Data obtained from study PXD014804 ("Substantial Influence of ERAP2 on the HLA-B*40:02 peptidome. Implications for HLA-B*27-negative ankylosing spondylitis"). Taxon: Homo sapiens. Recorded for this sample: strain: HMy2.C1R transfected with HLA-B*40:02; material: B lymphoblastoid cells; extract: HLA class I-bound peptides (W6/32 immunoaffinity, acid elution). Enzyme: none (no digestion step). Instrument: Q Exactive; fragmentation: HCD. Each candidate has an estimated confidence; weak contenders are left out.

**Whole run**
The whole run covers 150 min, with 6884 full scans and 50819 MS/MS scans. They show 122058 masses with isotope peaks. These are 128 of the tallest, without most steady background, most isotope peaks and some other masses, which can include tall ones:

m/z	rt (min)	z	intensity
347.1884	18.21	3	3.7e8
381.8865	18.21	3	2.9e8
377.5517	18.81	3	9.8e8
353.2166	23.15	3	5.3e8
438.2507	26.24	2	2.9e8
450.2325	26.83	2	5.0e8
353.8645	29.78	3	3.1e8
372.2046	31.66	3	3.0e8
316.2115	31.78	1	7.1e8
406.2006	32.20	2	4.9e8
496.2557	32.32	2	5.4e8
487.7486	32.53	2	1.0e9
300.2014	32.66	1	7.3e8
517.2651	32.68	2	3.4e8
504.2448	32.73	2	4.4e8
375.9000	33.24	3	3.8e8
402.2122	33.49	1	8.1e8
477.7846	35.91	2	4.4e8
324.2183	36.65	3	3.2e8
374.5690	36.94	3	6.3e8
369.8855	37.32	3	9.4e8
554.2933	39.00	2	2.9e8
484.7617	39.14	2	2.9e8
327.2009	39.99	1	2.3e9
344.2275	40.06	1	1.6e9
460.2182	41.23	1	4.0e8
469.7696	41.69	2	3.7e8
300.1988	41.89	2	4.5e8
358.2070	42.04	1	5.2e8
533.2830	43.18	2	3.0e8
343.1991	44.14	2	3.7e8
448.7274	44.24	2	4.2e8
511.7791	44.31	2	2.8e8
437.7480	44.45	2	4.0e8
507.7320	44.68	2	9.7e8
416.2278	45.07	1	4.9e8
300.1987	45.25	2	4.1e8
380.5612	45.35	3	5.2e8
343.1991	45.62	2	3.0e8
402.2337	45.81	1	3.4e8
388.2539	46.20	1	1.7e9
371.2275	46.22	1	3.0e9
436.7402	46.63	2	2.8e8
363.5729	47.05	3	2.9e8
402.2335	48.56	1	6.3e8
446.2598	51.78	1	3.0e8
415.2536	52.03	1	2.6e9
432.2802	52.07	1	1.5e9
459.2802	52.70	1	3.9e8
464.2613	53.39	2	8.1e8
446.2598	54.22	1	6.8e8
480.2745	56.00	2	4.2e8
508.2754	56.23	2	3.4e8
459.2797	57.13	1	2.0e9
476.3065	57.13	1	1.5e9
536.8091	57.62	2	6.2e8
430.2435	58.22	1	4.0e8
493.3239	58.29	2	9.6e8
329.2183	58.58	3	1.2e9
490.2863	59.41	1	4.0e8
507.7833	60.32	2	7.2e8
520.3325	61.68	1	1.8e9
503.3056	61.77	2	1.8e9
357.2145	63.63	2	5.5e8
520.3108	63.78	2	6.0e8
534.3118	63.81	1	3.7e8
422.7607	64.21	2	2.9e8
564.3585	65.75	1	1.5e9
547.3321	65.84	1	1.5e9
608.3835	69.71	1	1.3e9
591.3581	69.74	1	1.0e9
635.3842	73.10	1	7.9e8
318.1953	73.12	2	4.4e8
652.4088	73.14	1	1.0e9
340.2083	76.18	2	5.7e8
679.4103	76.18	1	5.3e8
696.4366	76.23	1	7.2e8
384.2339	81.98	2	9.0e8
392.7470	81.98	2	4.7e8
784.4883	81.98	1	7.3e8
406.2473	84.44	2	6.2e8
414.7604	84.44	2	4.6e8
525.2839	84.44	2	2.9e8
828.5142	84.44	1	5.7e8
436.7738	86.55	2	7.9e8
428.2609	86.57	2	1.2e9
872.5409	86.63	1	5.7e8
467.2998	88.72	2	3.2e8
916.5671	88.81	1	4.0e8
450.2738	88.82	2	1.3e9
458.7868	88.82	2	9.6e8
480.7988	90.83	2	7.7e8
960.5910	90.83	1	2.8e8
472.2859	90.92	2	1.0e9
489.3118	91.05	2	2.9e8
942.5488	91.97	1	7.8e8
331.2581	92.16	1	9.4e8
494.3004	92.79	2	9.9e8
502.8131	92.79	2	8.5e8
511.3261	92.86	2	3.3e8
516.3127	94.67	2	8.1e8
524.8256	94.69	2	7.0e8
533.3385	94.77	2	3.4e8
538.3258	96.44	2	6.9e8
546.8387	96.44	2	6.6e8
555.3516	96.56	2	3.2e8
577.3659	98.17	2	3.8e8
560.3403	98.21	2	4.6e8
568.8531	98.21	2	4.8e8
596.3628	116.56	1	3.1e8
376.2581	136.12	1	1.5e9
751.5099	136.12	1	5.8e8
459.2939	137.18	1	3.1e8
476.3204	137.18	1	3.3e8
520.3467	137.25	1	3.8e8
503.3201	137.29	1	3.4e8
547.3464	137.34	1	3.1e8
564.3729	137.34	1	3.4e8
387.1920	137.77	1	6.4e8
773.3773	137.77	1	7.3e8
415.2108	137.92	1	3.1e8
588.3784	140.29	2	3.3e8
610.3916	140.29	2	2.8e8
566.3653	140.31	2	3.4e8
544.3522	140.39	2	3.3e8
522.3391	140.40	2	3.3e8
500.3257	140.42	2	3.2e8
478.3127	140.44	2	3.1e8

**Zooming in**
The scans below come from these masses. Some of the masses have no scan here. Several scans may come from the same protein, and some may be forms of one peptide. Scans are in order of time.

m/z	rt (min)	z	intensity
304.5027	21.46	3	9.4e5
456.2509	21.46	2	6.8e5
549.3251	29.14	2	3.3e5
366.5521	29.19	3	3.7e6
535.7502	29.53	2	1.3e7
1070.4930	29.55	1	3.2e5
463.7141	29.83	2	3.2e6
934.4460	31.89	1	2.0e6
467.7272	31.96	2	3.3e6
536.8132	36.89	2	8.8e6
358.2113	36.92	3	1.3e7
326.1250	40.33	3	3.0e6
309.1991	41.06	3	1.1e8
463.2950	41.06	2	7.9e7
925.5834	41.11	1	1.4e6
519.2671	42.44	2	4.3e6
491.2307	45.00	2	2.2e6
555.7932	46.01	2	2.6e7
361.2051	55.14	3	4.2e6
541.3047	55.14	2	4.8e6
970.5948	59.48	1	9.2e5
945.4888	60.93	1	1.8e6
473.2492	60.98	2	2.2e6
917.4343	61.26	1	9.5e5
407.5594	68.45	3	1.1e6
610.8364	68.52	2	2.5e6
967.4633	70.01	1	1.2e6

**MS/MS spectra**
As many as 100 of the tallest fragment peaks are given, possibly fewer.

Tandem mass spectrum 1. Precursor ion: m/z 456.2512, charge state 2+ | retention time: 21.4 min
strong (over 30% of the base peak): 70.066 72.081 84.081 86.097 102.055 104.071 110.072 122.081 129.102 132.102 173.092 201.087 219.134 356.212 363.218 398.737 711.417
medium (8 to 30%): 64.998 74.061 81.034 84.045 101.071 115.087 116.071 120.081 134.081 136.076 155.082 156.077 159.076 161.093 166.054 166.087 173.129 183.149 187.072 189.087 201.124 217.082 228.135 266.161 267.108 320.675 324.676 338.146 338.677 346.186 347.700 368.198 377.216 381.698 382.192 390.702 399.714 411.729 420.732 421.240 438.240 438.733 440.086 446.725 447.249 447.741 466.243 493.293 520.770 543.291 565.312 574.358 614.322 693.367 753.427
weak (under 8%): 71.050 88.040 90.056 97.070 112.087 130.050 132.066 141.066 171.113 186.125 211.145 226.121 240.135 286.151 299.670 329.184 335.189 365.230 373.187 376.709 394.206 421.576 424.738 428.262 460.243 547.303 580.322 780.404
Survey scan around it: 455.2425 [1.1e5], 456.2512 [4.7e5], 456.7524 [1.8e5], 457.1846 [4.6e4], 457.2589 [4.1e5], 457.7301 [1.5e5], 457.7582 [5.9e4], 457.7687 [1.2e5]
Suggested sequence: AEHKVQSL, probability 0.99
Identified fragments:
| m/z | ion |
|---|---|
| 72.081 | Imm-V |
| 84.045 | Imm-E-H2O |
| 84.081 | Imm-K-NH3 |
| 86.097 | Imm-L/I |
| 101.071 | Imm-Q |
| 102.055 | Imm-E |
| 110.072 | Imm-H |
| 132.102 | y1 |
| 173.092 | a2 |
| 201.087 | b2 |
| 201.124 | y2-H2O |
| 219.134 | y2 |
| 228.135 | internal-VQ |
| 266.161 | internal-HK |
| 267.108 | internal-EH |
| 329.184 | y3-H2O |
| 338.146 | b3 |
| 338.677 | b6-NH3²⁺ |
| 347.700 | y6-NH3²⁺ |
| 356.212 | y6²⁺ |
| 365.230 | internal-HKV |
| 381.698 | b7-H2O²⁺ |
| 382.192 | b7-NH3²⁺ |
| 390.702 | b7²⁺ |
| 411.729 | y7-H2O²⁺ |
| 420.732 | y7²⁺ |
| 447.249 | p-H2O²⁺ |
| 447.741 | p-NH3²⁺ |
| 466.243 | b4 |
| 493.293 | internal-HKVQ |
| 547.303 | b5-H2O |
| 565.312 | b5 |
| 574.358 | y5 |
| 693.367 | b6 |
| 711.417 | y6 |
| 780.404 | b7 |

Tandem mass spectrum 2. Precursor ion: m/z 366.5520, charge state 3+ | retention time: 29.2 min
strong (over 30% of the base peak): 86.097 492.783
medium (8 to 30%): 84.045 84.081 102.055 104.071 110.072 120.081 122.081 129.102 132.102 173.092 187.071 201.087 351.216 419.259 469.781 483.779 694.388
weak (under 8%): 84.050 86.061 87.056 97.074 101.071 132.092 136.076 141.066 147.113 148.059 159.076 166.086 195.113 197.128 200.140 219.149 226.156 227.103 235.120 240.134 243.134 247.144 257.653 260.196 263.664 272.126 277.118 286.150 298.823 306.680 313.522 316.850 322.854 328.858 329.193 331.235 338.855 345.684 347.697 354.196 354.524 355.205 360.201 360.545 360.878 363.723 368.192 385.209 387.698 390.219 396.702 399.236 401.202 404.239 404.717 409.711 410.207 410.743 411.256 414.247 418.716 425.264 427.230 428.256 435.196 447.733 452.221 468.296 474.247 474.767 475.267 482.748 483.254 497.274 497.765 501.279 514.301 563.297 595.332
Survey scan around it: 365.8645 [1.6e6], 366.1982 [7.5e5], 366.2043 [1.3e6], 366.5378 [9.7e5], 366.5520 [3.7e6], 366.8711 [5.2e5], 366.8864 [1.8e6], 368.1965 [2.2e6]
Suggested sequence: RELGRPKEL, probability 0.99
Identified fragments:
| m/z | ion |
|---|---|
| 84.045 | Imm-E-H2O |
| 84.081 | Imm-K-NH3 |
| 86.097 | Imm-L/I |
| 102.055 | Imm-E |
| 132.102 | y1 |
| 243.134 | y2-H2O |
| 286.150 | b2 |
| 306.680 | b5²⁺ |
| 355.205 | b6²⁺ |
| 360.545 | p-H2O³⁺ |
| 360.878 | p-NH3³⁺ |
| 399.236 | b3 |
| 410.743 | b7-NH3²⁺ |
| 419.259 | b7²⁺ |
| 474.767 | b8-H2O²⁺ |
| 475.267 | b8-NH3²⁺ |
| 483.779 | b8²⁺ |
| 595.332 | b5-NH3 |

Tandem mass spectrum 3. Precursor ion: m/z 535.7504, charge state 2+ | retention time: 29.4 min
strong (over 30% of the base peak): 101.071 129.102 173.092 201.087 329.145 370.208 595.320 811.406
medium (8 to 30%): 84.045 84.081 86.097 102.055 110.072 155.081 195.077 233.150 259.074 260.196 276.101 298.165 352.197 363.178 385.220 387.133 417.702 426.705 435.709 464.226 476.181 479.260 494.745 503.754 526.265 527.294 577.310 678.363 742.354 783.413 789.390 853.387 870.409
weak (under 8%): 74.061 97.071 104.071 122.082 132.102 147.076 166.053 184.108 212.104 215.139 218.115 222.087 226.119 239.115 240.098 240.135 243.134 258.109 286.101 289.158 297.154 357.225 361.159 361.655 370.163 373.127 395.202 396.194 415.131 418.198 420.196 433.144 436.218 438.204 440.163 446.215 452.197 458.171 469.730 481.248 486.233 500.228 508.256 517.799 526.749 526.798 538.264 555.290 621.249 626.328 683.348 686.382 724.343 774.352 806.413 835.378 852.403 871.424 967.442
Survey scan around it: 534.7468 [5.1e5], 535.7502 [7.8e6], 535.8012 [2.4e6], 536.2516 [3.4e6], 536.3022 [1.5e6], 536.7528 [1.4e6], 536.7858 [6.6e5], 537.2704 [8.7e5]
Suggested sequence: AEQM[+15.9949]PQHTL, probability 0.99
Identified fragments:
| m/z | ion |
|---|---|
| 74.061 | Imm-T |
| 84.045 | Imm-E-H2O |
| 86.097 | Imm-L/I |
| 101.071 | Imm-Q |
| 102.055 | Imm-E |
| 110.072 | Imm-H |
| 132.102 | y1 |
| 173.092 | a2 |
| 201.087 | b2 |
| 215.139 | y2-H2O |
| 226.119 | internal-PQ |
| 233.150 | y2 |
| 239.115 | internal-HT |
| 240.098 | internal-EQ-H2O |
| 258.109 | internal-EQ |
| 276.101 | internal-QM[+15.9949] |
| 289.158 | y5-H2O²⁺ |
| 298.165 | y5²⁺ |
| 329.145 | b3 |
| 352.197 | y3-H2O |
| 363.178 | internal-PQH |
| 370.208 | y3 |
| 426.705 | y7-H2O²⁺ |
| 435.709 | y7²⁺ |
| 458.171 | b4-H2O |
| 464.226 | internal-PQHT |
| 476.181 | b4 |
| 500.228 | y8²⁺ |
| 503.754 | p-CH4SO²⁺ |
| 526.749 | p-H2O²⁺ |
| 577.310 | y5-H2O |
| 595.320 | y5 |
| 724.343 | y6-H2O |
| 742.354 | y6 |
| 774.352 | b7-CH4SO |
| 806.413 | y7-CH4SO |
| 852.403 | y7-H2O |
| 853.387 | y7-NH3 |
| 870.409 | y7 |

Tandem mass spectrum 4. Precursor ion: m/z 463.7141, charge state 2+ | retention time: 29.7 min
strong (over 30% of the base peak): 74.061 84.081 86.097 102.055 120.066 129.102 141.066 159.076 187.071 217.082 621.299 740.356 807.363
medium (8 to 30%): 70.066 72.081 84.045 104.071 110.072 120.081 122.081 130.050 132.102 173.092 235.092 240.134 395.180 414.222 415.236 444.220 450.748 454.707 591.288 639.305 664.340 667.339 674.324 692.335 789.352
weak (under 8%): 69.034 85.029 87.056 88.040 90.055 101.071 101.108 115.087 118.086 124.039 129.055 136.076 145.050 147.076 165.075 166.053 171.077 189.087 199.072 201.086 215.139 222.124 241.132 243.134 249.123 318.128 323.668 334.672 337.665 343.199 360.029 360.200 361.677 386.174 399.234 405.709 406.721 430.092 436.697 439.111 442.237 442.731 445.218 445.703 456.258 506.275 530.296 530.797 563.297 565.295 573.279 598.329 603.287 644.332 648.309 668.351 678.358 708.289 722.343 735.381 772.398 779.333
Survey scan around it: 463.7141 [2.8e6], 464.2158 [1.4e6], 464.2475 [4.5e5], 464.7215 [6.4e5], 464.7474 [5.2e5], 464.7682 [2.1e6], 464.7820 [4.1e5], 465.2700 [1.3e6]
Suggested sequence: GETRFTDT, probability 0.99
Identified fragments:
| m/z | ion |
|---|---|
| 74.061 | Imm-T |
| 84.045 | Imm-E-H2O |
| 88.040 | Imm-D |
| 102.055 | y1-H2O |
| 120.066 | y1 |
| 120.081 | Imm-F |
| 159.076 | a2 |
| 187.071 | b2 |
| 217.082 | y2-H2O |
| 235.092 | y2 |
| 249.123 | internal-FT |
| 318.128 | y3-H2O |
| 337.665 | b6-H2O²⁺ |
| 361.677 | y6-H2O²⁺ |
| 395.180 | b7-H2O²⁺ |
| 444.220 | b4 |
| 454.707 | p-H2O²⁺ |
| 506.275 | internal-TRFT |
| 563.297 | a5 |
| 573.279 | b5-H2O |
| 591.288 | b5 |
| 621.299 | y5-H2O |
| 639.305 | y5 |
| 664.340 | a6 |
| 674.324 | b6-H2O |
| 692.335 | b6 |
| 722.343 | y6-H2O |
| 740.356 | y6 |
| 789.352 | b7-H2O |
| 807.363 | b7 |

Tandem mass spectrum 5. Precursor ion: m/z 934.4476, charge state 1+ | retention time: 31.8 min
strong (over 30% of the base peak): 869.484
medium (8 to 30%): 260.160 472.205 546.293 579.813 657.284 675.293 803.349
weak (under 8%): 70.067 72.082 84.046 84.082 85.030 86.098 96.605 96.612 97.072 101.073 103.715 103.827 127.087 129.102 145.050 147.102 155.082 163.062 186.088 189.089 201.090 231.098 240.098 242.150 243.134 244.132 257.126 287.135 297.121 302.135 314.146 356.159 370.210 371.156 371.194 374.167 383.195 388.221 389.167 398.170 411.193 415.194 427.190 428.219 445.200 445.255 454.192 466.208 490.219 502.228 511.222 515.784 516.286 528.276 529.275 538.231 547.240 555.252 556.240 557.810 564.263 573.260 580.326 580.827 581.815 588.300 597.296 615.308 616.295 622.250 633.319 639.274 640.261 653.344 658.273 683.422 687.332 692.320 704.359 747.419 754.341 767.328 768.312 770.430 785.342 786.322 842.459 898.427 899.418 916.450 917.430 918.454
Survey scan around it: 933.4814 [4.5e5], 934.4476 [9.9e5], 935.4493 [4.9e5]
Suggested sequence: TEASTGQQL, probability 0.99
Identified fragments:
| m/z | ion |
|---|---|
| 86.098 | Imm-L/I |
| 231.098 | b2 |
| 242.150 | y2-H2O |
| 260.160 | y2 |
| 287.135 | internal-TGQ |
| 302.135 | b3 |
| 314.146 | internal-GQQ |
| 370.210 | y3-H2O |
| 371.156 | b4-H2O |
| 374.167 | internal-STGQ |
| 388.221 | y3 |
| 389.167 | b4 |
| 415.194 | internal-TGQQ |
| 428.219 | y4-NH3 |
| 472.205 | b5-H2O |
| 490.219 | b5 |
| 528.276 | y5-H2O |
| 546.293 | y5 |
| 547.240 | b6 |
| 615.308 | y6-H2O |
| 616.295 | y6-NH3 |
| 633.319 | y6 |
| 657.284 | b7-H2O |
| 658.273 | b7-NH3 |
| 675.293 | b7 |
| 687.332 | y7-NH3 |
| 704.359 | y7 |
| 785.342 | b8-H2O |
| 786.322 | b8-NH3 |
| 803.349 | b8 |
| 916.450 | p-H2O |
| 917.430 | p-NH3 |

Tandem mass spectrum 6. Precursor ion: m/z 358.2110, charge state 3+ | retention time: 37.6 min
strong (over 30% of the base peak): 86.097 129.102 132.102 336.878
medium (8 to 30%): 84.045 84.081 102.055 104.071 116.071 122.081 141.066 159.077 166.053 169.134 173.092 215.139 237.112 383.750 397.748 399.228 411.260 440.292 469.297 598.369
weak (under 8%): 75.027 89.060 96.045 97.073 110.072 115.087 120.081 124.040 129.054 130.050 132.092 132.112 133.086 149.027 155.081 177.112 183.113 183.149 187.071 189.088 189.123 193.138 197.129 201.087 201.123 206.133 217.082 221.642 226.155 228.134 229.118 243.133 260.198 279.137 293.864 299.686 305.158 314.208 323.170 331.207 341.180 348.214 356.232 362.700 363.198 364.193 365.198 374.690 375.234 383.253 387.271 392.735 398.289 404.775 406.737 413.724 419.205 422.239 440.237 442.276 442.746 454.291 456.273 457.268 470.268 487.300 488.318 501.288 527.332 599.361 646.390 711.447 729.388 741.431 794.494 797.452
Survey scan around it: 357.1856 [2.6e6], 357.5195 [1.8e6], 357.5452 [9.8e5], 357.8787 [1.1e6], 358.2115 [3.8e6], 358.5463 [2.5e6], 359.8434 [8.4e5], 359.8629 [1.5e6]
Suggested sequence: AERIKPVLM[+15.9949], probability 0.99
Identified fragments:
| m/z | ion |
|---|---|
| 84.045 | Imm-E-H2O |
| 84.081 | Imm-K-NH3 |
| 86.097 | Imm-L/I |
| 102.055 | Imm-E |
| 166.053 | y1 |
| 173.092 | a2 |
| 201.087 | b2 |
| 215.139 | y2-CH4SO |
| 279.137 | y2 |
| 299.686 | b5²⁺ |
| 314.208 | y3-CH4SO |
| 336.878 | p-CH4SO³⁺ |
| 348.214 | b6²⁺ |
| 397.748 | b7²⁺ |
| 398.289 | internal-RIK |
| 411.260 | y4-CH4SO |
| 442.276 | a4 |
| 454.291 | b8²⁺ |
| 469.297 | y8-CH4SO²⁺ |
| 470.268 | b4 |
| 501.288 | y8²⁺ |
| 527.332 | internal-ERIK |
| 598.369 | b5 |
| 794.494 | b7 |

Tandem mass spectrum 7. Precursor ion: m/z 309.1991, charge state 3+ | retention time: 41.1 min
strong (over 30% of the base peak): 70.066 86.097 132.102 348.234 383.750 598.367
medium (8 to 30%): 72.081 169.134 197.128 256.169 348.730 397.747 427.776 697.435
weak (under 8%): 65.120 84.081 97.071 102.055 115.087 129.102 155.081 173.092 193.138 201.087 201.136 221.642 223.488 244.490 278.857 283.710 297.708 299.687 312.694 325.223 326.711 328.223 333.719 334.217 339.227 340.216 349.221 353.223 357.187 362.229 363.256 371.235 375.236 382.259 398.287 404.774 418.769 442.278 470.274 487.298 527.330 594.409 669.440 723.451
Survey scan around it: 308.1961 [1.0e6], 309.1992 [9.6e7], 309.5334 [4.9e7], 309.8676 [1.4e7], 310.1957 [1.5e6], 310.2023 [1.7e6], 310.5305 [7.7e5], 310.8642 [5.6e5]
Compared with scan 6, the neutral mass is about 147.04 Da lighter. Shared peaks include scan 6's b2, b4, b5, b5²⁺ and b7²⁺. Shifted by that mass, divided by the ion's charge: that scan's y2 to 132.102 (y1 here), y8²⁺ to 427.776 (y7²⁺ here).
Suggested sequence: AERIKPVL, probability 0.99
Identified fragments:
| m/z | ion |
|---|---|
| 70.066 | Imm-P |
| 72.081 | Imm-V |
| 84.081 | Imm-K-NH3 |
| 86.097 | Imm-L/I |
| 102.055 | Imm-E |
| 132.102 | y1 |
| 169.134 | internal-PV-CO |
| 173.092 | a2 |
| 197.128 | internal-PV |
| 201.087 | b2 |
| 299.687 | b5²⁺ |
| 325.223 | internal-KPV |
| 328.223 | y3 |
| 357.187 | b3 |
| 363.256 | y6²⁺ |
| 397.747 | b7²⁺ |
| 398.287 | internal-RIK |
| 418.769 | y7-H2O²⁺ |
| 427.776 | y7²⁺ |
| 442.278 | a4 |
| 470.274 | b4 |
| 527.330 | internal-ERIK |
| 598.367 | b5 |

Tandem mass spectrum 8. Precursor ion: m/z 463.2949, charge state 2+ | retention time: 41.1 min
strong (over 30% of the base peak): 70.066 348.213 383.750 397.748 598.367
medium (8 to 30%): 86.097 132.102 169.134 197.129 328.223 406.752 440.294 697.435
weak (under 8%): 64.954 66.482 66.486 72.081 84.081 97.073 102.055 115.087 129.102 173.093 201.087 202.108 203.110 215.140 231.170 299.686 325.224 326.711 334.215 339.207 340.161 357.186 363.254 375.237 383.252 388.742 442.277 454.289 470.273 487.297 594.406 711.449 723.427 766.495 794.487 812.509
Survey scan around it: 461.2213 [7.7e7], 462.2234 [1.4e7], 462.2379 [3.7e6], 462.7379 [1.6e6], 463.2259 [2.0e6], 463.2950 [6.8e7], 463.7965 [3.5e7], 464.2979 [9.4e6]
The same neutral mass as scan 7, in a different charge state and at about the same time. Recurring here: scan 7's b3, b4, b5, b5²⁺, b7²⁺, y1, y3 and y6²⁺.
Suggested sequence: AERIKPVL, probability 0.99
Identified fragments:
| m/z | ion |
|---|---|
| 70.066 | Imm-P |
| 72.081 | Imm-V |
| 84.081 | Imm-K-NH3 |
| 86.097 | Imm-L/I |
| 102.055 | Imm-E |
| 132.102 | y1 |
| 169.134 | internal-PV-CO |
| 173.093 | a2 |
| 197.129 | internal-PV |
| 201.087 | b2 |
| 231.170 | y2 |
| 299.686 | b5²⁺ |
| 325.224 | internal-KPV |
| 328.223 | y3 |
| 339.207 | b6-H2O²⁺ |
| 340.161 | b3-NH3 |
| 348.213 | b6²⁺ |
| 357.186 | b3 |
| 363.254 | y6²⁺ |
| 388.742 | b7-H2O²⁺ |
| 397.748 | b7²⁺ |
| 442.277 | a4 |
| 454.289 | p-H2O²⁺ |
| 470.273 | b4 |
| 598.367 | b5 |
| 766.495 | a7 |
| 794.487 | b7 |

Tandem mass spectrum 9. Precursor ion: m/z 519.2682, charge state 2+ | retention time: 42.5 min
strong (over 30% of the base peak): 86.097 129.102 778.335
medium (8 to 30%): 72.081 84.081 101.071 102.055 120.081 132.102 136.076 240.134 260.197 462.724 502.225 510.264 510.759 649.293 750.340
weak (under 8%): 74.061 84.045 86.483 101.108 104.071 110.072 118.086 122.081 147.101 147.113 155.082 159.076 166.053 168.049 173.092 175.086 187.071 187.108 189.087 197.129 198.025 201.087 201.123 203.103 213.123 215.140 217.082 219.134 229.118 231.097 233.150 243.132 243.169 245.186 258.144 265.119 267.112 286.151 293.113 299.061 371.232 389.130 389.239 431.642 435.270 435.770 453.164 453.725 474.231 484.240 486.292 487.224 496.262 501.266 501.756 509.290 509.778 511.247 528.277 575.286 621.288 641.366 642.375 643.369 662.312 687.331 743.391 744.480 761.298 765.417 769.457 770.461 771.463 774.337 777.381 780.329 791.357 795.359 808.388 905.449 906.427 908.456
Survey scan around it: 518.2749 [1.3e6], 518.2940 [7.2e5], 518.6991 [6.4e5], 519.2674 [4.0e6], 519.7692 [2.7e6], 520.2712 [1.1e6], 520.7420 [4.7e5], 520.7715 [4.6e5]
Suggested sequence: RESEFEKL, probability 0.99
Identified fragments:
| m/z | ion |
|---|---|
| 84.045 | Imm-E-H2O |
| 84.081 | Imm-K-NH3 |
| 86.097 | Imm-L/I |
| 101.108 | Imm-K |
| 102.055 | Imm-E |
| 120.081 | Imm-F |
| 132.102 | y1 |
| 243.169 | y2-NH3 |
| 260.197 | y2 |
| 286.151 | b2 |
| 371.232 | y3-H2O |
| 389.239 | y3 |
| 474.231 | a4 |
| 502.225 | b4 |
| 510.264 | p-H2O²⁺ |
| 510.759 | p-NH3²⁺ |
| 649.293 | b5 |
| 750.340 | a6 |
| 778.335 | b6 |
| 906.427 | b7 |

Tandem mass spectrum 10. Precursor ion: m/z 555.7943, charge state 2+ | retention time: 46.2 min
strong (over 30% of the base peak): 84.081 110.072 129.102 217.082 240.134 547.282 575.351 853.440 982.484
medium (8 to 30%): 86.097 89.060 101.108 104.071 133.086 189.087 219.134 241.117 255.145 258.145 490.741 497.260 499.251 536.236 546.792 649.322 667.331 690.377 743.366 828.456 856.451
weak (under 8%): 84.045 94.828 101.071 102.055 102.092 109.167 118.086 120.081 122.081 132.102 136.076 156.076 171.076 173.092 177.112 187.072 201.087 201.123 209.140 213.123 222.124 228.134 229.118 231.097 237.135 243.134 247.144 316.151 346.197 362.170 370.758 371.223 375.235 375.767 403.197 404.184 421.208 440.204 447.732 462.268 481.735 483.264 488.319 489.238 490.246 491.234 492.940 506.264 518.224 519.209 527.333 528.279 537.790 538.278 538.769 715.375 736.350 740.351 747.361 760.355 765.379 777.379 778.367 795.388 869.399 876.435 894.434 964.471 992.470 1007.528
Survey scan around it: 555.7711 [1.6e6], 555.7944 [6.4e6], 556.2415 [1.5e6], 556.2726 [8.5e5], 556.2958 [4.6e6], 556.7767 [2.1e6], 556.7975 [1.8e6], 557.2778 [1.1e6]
Suggested sequence: KEYDSISRL, probability 0.98
Identified fragments:
| m/z | ion |
|---|---|
| 84.045 | Imm-E-H2O |
| 84.081 | Imm-K-NH3 |
| 86.097 | Imm-L/I |
| 101.108 | a1 |
| 102.055 | Imm-E |
| 132.102 | y1 |
| 136.076 | Imm-Y |
| 240.134 | b2-H2O |
| 241.117 | b2-NH3 |
| 258.145 | b2 |
| 316.151 | internal-DSI |
| 375.235 | y3 |
| 403.197 | b3-H2O |
| 404.184 | b3-NH3 |
| 421.208 | b3 |
| 481.735 | b8-NH3²⁺ |
| 488.319 | y4 |
| 490.246 | b8²⁺ |
| 518.224 | b4-H2O |
| 519.209 | b4-NH3 |
| 536.236 | b4 |
| 546.792 | p-H2O²⁺ |
| 547.282 | p-NH3²⁺ |
| 575.351 | y5 |
| 690.377 | y6 |
| 736.350 | b6 |
| 853.440 | y7 |
| 964.471 | y8-H2O |
| 982.484 | y8 |

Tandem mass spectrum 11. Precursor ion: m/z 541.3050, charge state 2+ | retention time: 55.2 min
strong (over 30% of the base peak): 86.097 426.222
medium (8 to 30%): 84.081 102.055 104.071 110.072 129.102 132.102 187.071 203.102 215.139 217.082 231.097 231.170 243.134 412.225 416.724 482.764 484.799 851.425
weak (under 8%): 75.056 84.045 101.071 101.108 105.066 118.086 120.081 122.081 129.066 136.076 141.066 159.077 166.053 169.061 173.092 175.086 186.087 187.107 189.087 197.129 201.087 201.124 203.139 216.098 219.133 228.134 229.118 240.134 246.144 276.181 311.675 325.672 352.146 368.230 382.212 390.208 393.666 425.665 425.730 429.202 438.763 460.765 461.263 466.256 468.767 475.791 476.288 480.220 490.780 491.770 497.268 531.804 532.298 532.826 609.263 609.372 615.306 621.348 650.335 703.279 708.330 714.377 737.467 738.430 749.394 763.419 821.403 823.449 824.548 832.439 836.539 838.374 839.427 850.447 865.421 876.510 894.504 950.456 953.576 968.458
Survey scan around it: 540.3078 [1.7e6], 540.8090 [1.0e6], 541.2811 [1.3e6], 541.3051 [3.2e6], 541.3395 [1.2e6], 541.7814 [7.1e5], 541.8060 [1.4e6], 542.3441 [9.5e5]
Suggested sequence: TELDRVHIV, probability 0.99
Identified fragments:
| m/z | ion |
|---|---|
| 84.045 | Imm-E-H2O |
| 86.097 | Imm-L/I |
| 102.055 | Imm-E |
| 110.072 | Imm-H |
| 118.086 | y1 |
| 203.102 | a2 |
| 231.097 | b2 |
| 231.170 | y2 |
| 368.230 | y3 |
| 426.222 | b7²⁺ |
| 482.764 | b8²⁺ |
| 490.780 | y8²⁺ |
| 532.298 | p-H2O²⁺ |
| 615.306 | b5 |
| 714.377 | b6 |
| 738.430 | y6 |

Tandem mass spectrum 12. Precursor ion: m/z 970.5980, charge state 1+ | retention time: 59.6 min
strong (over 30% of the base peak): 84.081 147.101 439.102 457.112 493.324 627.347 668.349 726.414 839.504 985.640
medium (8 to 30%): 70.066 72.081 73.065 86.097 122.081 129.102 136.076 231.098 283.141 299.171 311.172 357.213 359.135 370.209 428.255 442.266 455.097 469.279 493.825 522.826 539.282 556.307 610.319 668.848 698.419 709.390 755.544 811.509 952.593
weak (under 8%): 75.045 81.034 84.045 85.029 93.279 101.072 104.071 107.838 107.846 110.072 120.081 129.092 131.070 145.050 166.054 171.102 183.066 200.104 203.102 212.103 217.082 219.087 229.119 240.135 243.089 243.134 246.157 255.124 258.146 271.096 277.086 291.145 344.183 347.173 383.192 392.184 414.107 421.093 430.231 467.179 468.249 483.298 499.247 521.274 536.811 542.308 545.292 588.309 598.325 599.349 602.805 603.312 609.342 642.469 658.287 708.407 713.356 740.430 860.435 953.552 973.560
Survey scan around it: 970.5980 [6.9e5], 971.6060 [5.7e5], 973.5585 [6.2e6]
Suggested sequence: KEVAQAVLL, probability 0.99
Identified fragments:
| m/z | ion |
|---|---|
| 72.081 | Imm-V |
| 84.045 | Imm-E-H2O |
| 84.081 | Imm-K-NH3 |
| 86.097 | Imm-L/I |
| 101.072 | Imm-Q |
| 258.146 | b2 |
| 299.171 | internal-VAQ |
| 357.213 | b3 |
| 370.209 | internal-VAQA |
| 428.255 | b4 |
| 539.282 | b5-NH3 |
| 556.307 | b5 |
| 599.349 | a6 |
| 609.342 | b6-H2O |
| 610.319 | b6-NH3 |
| 627.347 | b6 |
| 698.419 | a7 |
| 708.407 | b7-H2O |
| 709.390 | b7-NH3 |
| 726.414 | b7 |
| 811.509 | a8 |
| 839.504 | b8 |
| 952.593 | p-H2O |
| 953.552 | p-NH3 |

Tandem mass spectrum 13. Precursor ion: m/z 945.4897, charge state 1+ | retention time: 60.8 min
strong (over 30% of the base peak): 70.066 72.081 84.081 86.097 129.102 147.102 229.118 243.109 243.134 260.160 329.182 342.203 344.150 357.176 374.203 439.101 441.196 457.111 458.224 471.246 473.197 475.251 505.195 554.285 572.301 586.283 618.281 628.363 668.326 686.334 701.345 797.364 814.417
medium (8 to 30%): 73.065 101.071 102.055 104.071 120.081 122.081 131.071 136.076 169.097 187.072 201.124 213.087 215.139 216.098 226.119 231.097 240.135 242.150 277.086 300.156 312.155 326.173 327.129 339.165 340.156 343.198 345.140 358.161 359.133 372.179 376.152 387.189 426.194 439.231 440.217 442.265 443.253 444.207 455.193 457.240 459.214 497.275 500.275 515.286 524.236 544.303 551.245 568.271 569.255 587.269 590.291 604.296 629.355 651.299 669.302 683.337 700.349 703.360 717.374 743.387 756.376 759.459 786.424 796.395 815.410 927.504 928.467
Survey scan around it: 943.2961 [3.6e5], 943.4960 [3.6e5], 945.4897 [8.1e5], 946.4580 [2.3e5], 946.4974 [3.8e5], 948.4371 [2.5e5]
Suggested sequence: VEIETNQL, probability 0.99
Identified fragments:
| m/z | ion |
|---|---|
| 72.081 | Imm-V |
| 86.097 | Imm-L/I |
| 101.071 | Imm-Q |
| 102.055 | Imm-E |
| 201.124 | a2 |
| 229.118 | b2 |
| 242.150 | y2-H2O |
| 260.160 | y2 |
| 327.129 | internal-ETN-H2O |
| 342.203 | b3 |
| 345.140 | internal-ETN |
| 372.179 | internal-EIE |
| 374.203 | y3 |
| 443.253 | a4 |
| 457.240 | y4-H2O |
| 458.224 | y4-NH3 |
| 471.246 | b4 |
| 473.197 | internal-ETNQ |
| 475.251 | y4 |
| 554.285 | b5-H2O |
| 586.283 | y5-H2O |
| 587.269 | y5-NH3 |
| 604.296 | y5 |
| 668.326 | b6-H2O |
| 669.302 | b6-NH3 |
| 686.334 | b6 |
| 700.349 | y6-NH3 |
| 717.374 | y6 |
| 797.364 | b7-NH3 |
| 928.467 | p-NH3 |

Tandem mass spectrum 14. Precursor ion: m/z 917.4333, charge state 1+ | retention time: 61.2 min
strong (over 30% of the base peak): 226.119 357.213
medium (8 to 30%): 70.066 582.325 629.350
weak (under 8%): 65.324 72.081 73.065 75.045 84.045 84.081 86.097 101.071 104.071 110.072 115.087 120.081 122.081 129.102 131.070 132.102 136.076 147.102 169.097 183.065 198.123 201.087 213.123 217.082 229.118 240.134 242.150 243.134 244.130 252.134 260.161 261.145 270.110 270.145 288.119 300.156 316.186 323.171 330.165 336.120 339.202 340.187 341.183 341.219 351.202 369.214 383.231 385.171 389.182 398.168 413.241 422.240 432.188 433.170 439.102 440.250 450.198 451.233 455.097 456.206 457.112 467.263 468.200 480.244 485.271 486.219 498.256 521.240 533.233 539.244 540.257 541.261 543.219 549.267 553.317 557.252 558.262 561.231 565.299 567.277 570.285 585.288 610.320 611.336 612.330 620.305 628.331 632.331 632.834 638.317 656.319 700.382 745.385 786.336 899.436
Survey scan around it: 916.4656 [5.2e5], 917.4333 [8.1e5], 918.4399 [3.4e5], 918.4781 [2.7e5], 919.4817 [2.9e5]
Suggested sequence: GDYPQPQL, probability 0.99
Identified fragments:
| m/z | ion |
|---|---|
| 70.066 | Imm-P |
| 84.045 | Imm-Q-NH3 |
| 86.097 | Imm-L/I |
| 101.071 | Imm-Q |
| 132.102 | y1 |
| 136.076 | Imm-Y |
| 198.123 | internal-PQ-CO |
| 226.119 | internal-PQ |
| 242.150 | y2-H2O |
| 260.161 | y2 |
| 323.171 | internal-PQP |
| 336.120 | b3 |
| 339.202 | y3-H2O |
| 357.213 | y3 |
| 389.182 | internal-YPQ |
| 433.170 | b4 |
| 451.233 | internal-PQPQ |
| 467.263 | y4-H2O |
| 485.271 | y4 |
| 533.233 | a5 |
| 543.219 | b5-H2O |
| 561.231 | b5 |
| 565.299 | y5-NH3 |
| 582.325 | y5 |
| 745.385 | y6 |
| 786.336 | b7 |
Likely interfering peptide: SEAPATVEL, 1+, precursor 916.46. Ions: b2 217.082, y2 261.145, b3 288.119, b4 385.171, b5 456.206, b6 557.252, y6 629.350

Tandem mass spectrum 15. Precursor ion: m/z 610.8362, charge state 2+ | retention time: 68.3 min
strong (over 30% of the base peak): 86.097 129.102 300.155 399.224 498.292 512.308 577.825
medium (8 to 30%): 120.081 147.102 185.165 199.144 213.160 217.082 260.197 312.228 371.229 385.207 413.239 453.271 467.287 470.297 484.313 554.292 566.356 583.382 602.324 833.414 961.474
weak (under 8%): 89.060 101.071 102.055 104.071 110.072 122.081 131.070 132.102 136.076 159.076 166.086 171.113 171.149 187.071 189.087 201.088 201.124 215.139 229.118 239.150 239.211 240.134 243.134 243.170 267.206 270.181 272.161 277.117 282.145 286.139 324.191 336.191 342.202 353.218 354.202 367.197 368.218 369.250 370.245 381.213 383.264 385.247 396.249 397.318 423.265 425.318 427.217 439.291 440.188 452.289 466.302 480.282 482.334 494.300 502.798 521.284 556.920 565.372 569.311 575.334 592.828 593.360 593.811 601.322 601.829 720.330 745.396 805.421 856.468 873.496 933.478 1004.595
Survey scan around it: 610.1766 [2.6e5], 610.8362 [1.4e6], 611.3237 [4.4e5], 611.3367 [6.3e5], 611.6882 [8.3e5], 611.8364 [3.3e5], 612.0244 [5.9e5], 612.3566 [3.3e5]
Suggested sequence: SEFERALQKL, probability 0.99
Identified fragments:
| m/z | ion |
|---|---|
| 86.097 | Imm-L/I |
| 101.071 | Imm-Q |
| 102.055 | Imm-E |
| 120.081 | Imm-F |
| 132.102 | y1 |
| 189.087 | a2 |
| 217.082 | b2 |
| 243.170 | y2-NH3 |
| 260.197 | y2 |
| 370.245 | y3-H2O |
| 371.229 | y3-NH3 |
| 484.313 | y4-NH3 |
| 502.798 | y8²⁺ |
| 601.829 | p-H2O²⁺ |
| 602.324 | p-NH3²⁺ |
| 720.330 | b6 |
| 805.421 | a7 |
| 833.414 | b7 |
| 933.478 | a8 |
| 961.474 | b8 |
| 1004.595 | y8 |

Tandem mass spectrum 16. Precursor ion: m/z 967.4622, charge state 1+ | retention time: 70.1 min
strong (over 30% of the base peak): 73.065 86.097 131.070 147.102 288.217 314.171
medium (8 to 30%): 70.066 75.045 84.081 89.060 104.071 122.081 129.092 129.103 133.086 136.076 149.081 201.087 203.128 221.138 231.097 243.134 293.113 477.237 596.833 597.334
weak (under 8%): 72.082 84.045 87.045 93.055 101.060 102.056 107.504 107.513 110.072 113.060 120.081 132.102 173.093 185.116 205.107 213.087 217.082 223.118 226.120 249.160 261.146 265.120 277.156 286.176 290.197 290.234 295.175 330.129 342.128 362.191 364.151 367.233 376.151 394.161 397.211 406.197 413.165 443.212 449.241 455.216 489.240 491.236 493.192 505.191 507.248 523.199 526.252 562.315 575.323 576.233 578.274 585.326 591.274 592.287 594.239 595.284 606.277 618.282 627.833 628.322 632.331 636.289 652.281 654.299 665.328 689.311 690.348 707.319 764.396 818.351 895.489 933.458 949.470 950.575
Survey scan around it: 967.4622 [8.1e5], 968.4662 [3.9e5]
Suggested sequence: AEIYETEL, probability 0.99
Identified fragments:
| m/z | ion |
|---|---|
| 84.045 | Imm-E-H2O |
| 86.097 | Imm-L/I |
| 102.056 | Imm-E |
| 132.102 | y1 |
| 136.076 | Imm-Y |
| 173.093 | a2 |
| 201.087 | b2 |
| 243.134 | y2-H2O |
| 261.146 | y2 |
| 286.176 | a3 |
| 314.171 | b3 |
| 362.191 | y3 |
| 449.241 | a4 |
| 477.237 | b4 |
| 491.236 | y4 |
| 606.277 | b5 |
| 636.289 | y5-H2O |
| 654.299 | y5 |
| 689.311 | b6-H2O |
| 707.319 | b6 |
| 818.351 | b7-H2O |

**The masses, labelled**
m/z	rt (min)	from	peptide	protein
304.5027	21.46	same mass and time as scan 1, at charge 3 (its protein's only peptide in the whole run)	AEHKVQSL	CUX1 (rests on one peptide)
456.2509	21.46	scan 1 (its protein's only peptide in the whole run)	AEHKVQSL	CUX1 (rests on one peptide)
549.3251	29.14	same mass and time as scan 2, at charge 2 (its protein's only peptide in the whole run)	RELGRPKEL	ZNF263 (rests on one peptide)
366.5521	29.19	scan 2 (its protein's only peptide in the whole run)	RELGRPKEL	ZNF263 (rests on one peptide)
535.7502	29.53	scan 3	AEQM[+15.9949]PQHTL	CHD9
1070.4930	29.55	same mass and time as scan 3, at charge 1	AEQM[+15.9949]PQHTL	CHD9
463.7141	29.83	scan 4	GETRFTDT	EEF2
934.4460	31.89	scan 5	TEASTGQQL	MCMBP
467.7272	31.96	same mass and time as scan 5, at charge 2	TEASTGQQL	MCMBP
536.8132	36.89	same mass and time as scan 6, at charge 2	AERIKPVLM[+15.9949]	EEF2
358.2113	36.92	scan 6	AERIKPVLM[+15.9949]	EEF2
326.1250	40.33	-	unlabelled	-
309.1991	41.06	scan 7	AERIKPVL	EEF2
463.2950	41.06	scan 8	AERIKPVL	EEF2
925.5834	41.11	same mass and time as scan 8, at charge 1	AERIKPVL	EEF2
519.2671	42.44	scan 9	RESEFEKL	SSRP1
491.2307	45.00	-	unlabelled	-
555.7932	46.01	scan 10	KEYDSISRL	NAPA
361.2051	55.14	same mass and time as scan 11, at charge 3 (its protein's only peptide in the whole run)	TELDRVHIV	RADX (rests on one peptide)
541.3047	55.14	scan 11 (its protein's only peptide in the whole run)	TELDRVHIV	RADX (rests on one peptide)
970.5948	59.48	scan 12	KEVAQAVLL	SPTLC1
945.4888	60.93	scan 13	VEIETNQL	PELI1
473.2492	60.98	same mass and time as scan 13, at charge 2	VEIETNQL	PELI1
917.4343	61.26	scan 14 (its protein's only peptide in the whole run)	GDYPQPQL	CENPN (rests on one peptide)
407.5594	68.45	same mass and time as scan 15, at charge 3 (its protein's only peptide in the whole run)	SEFERALQKL	GUCD1 (rests on one peptide)
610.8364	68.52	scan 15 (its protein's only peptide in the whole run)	SEFERALQKL	GUCD1 (rests on one peptide)
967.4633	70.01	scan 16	AEIYETEL	NAPA (or a close relative)

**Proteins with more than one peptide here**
- Scans 4, 6, 7 and 8: 3 peptides of Elongation factor 2 (EEF2, P13639). These scans cover residues 52-59 and 148-156 of its 858 residues.
- Scans 10 and 16: 2 peptides of Alpha-soluble NSF attachment protein (NAPA, P54920). These scans cover residues 128-135 and 264-272 of its 295 residues. 1 of the peptides could also come from a close relative.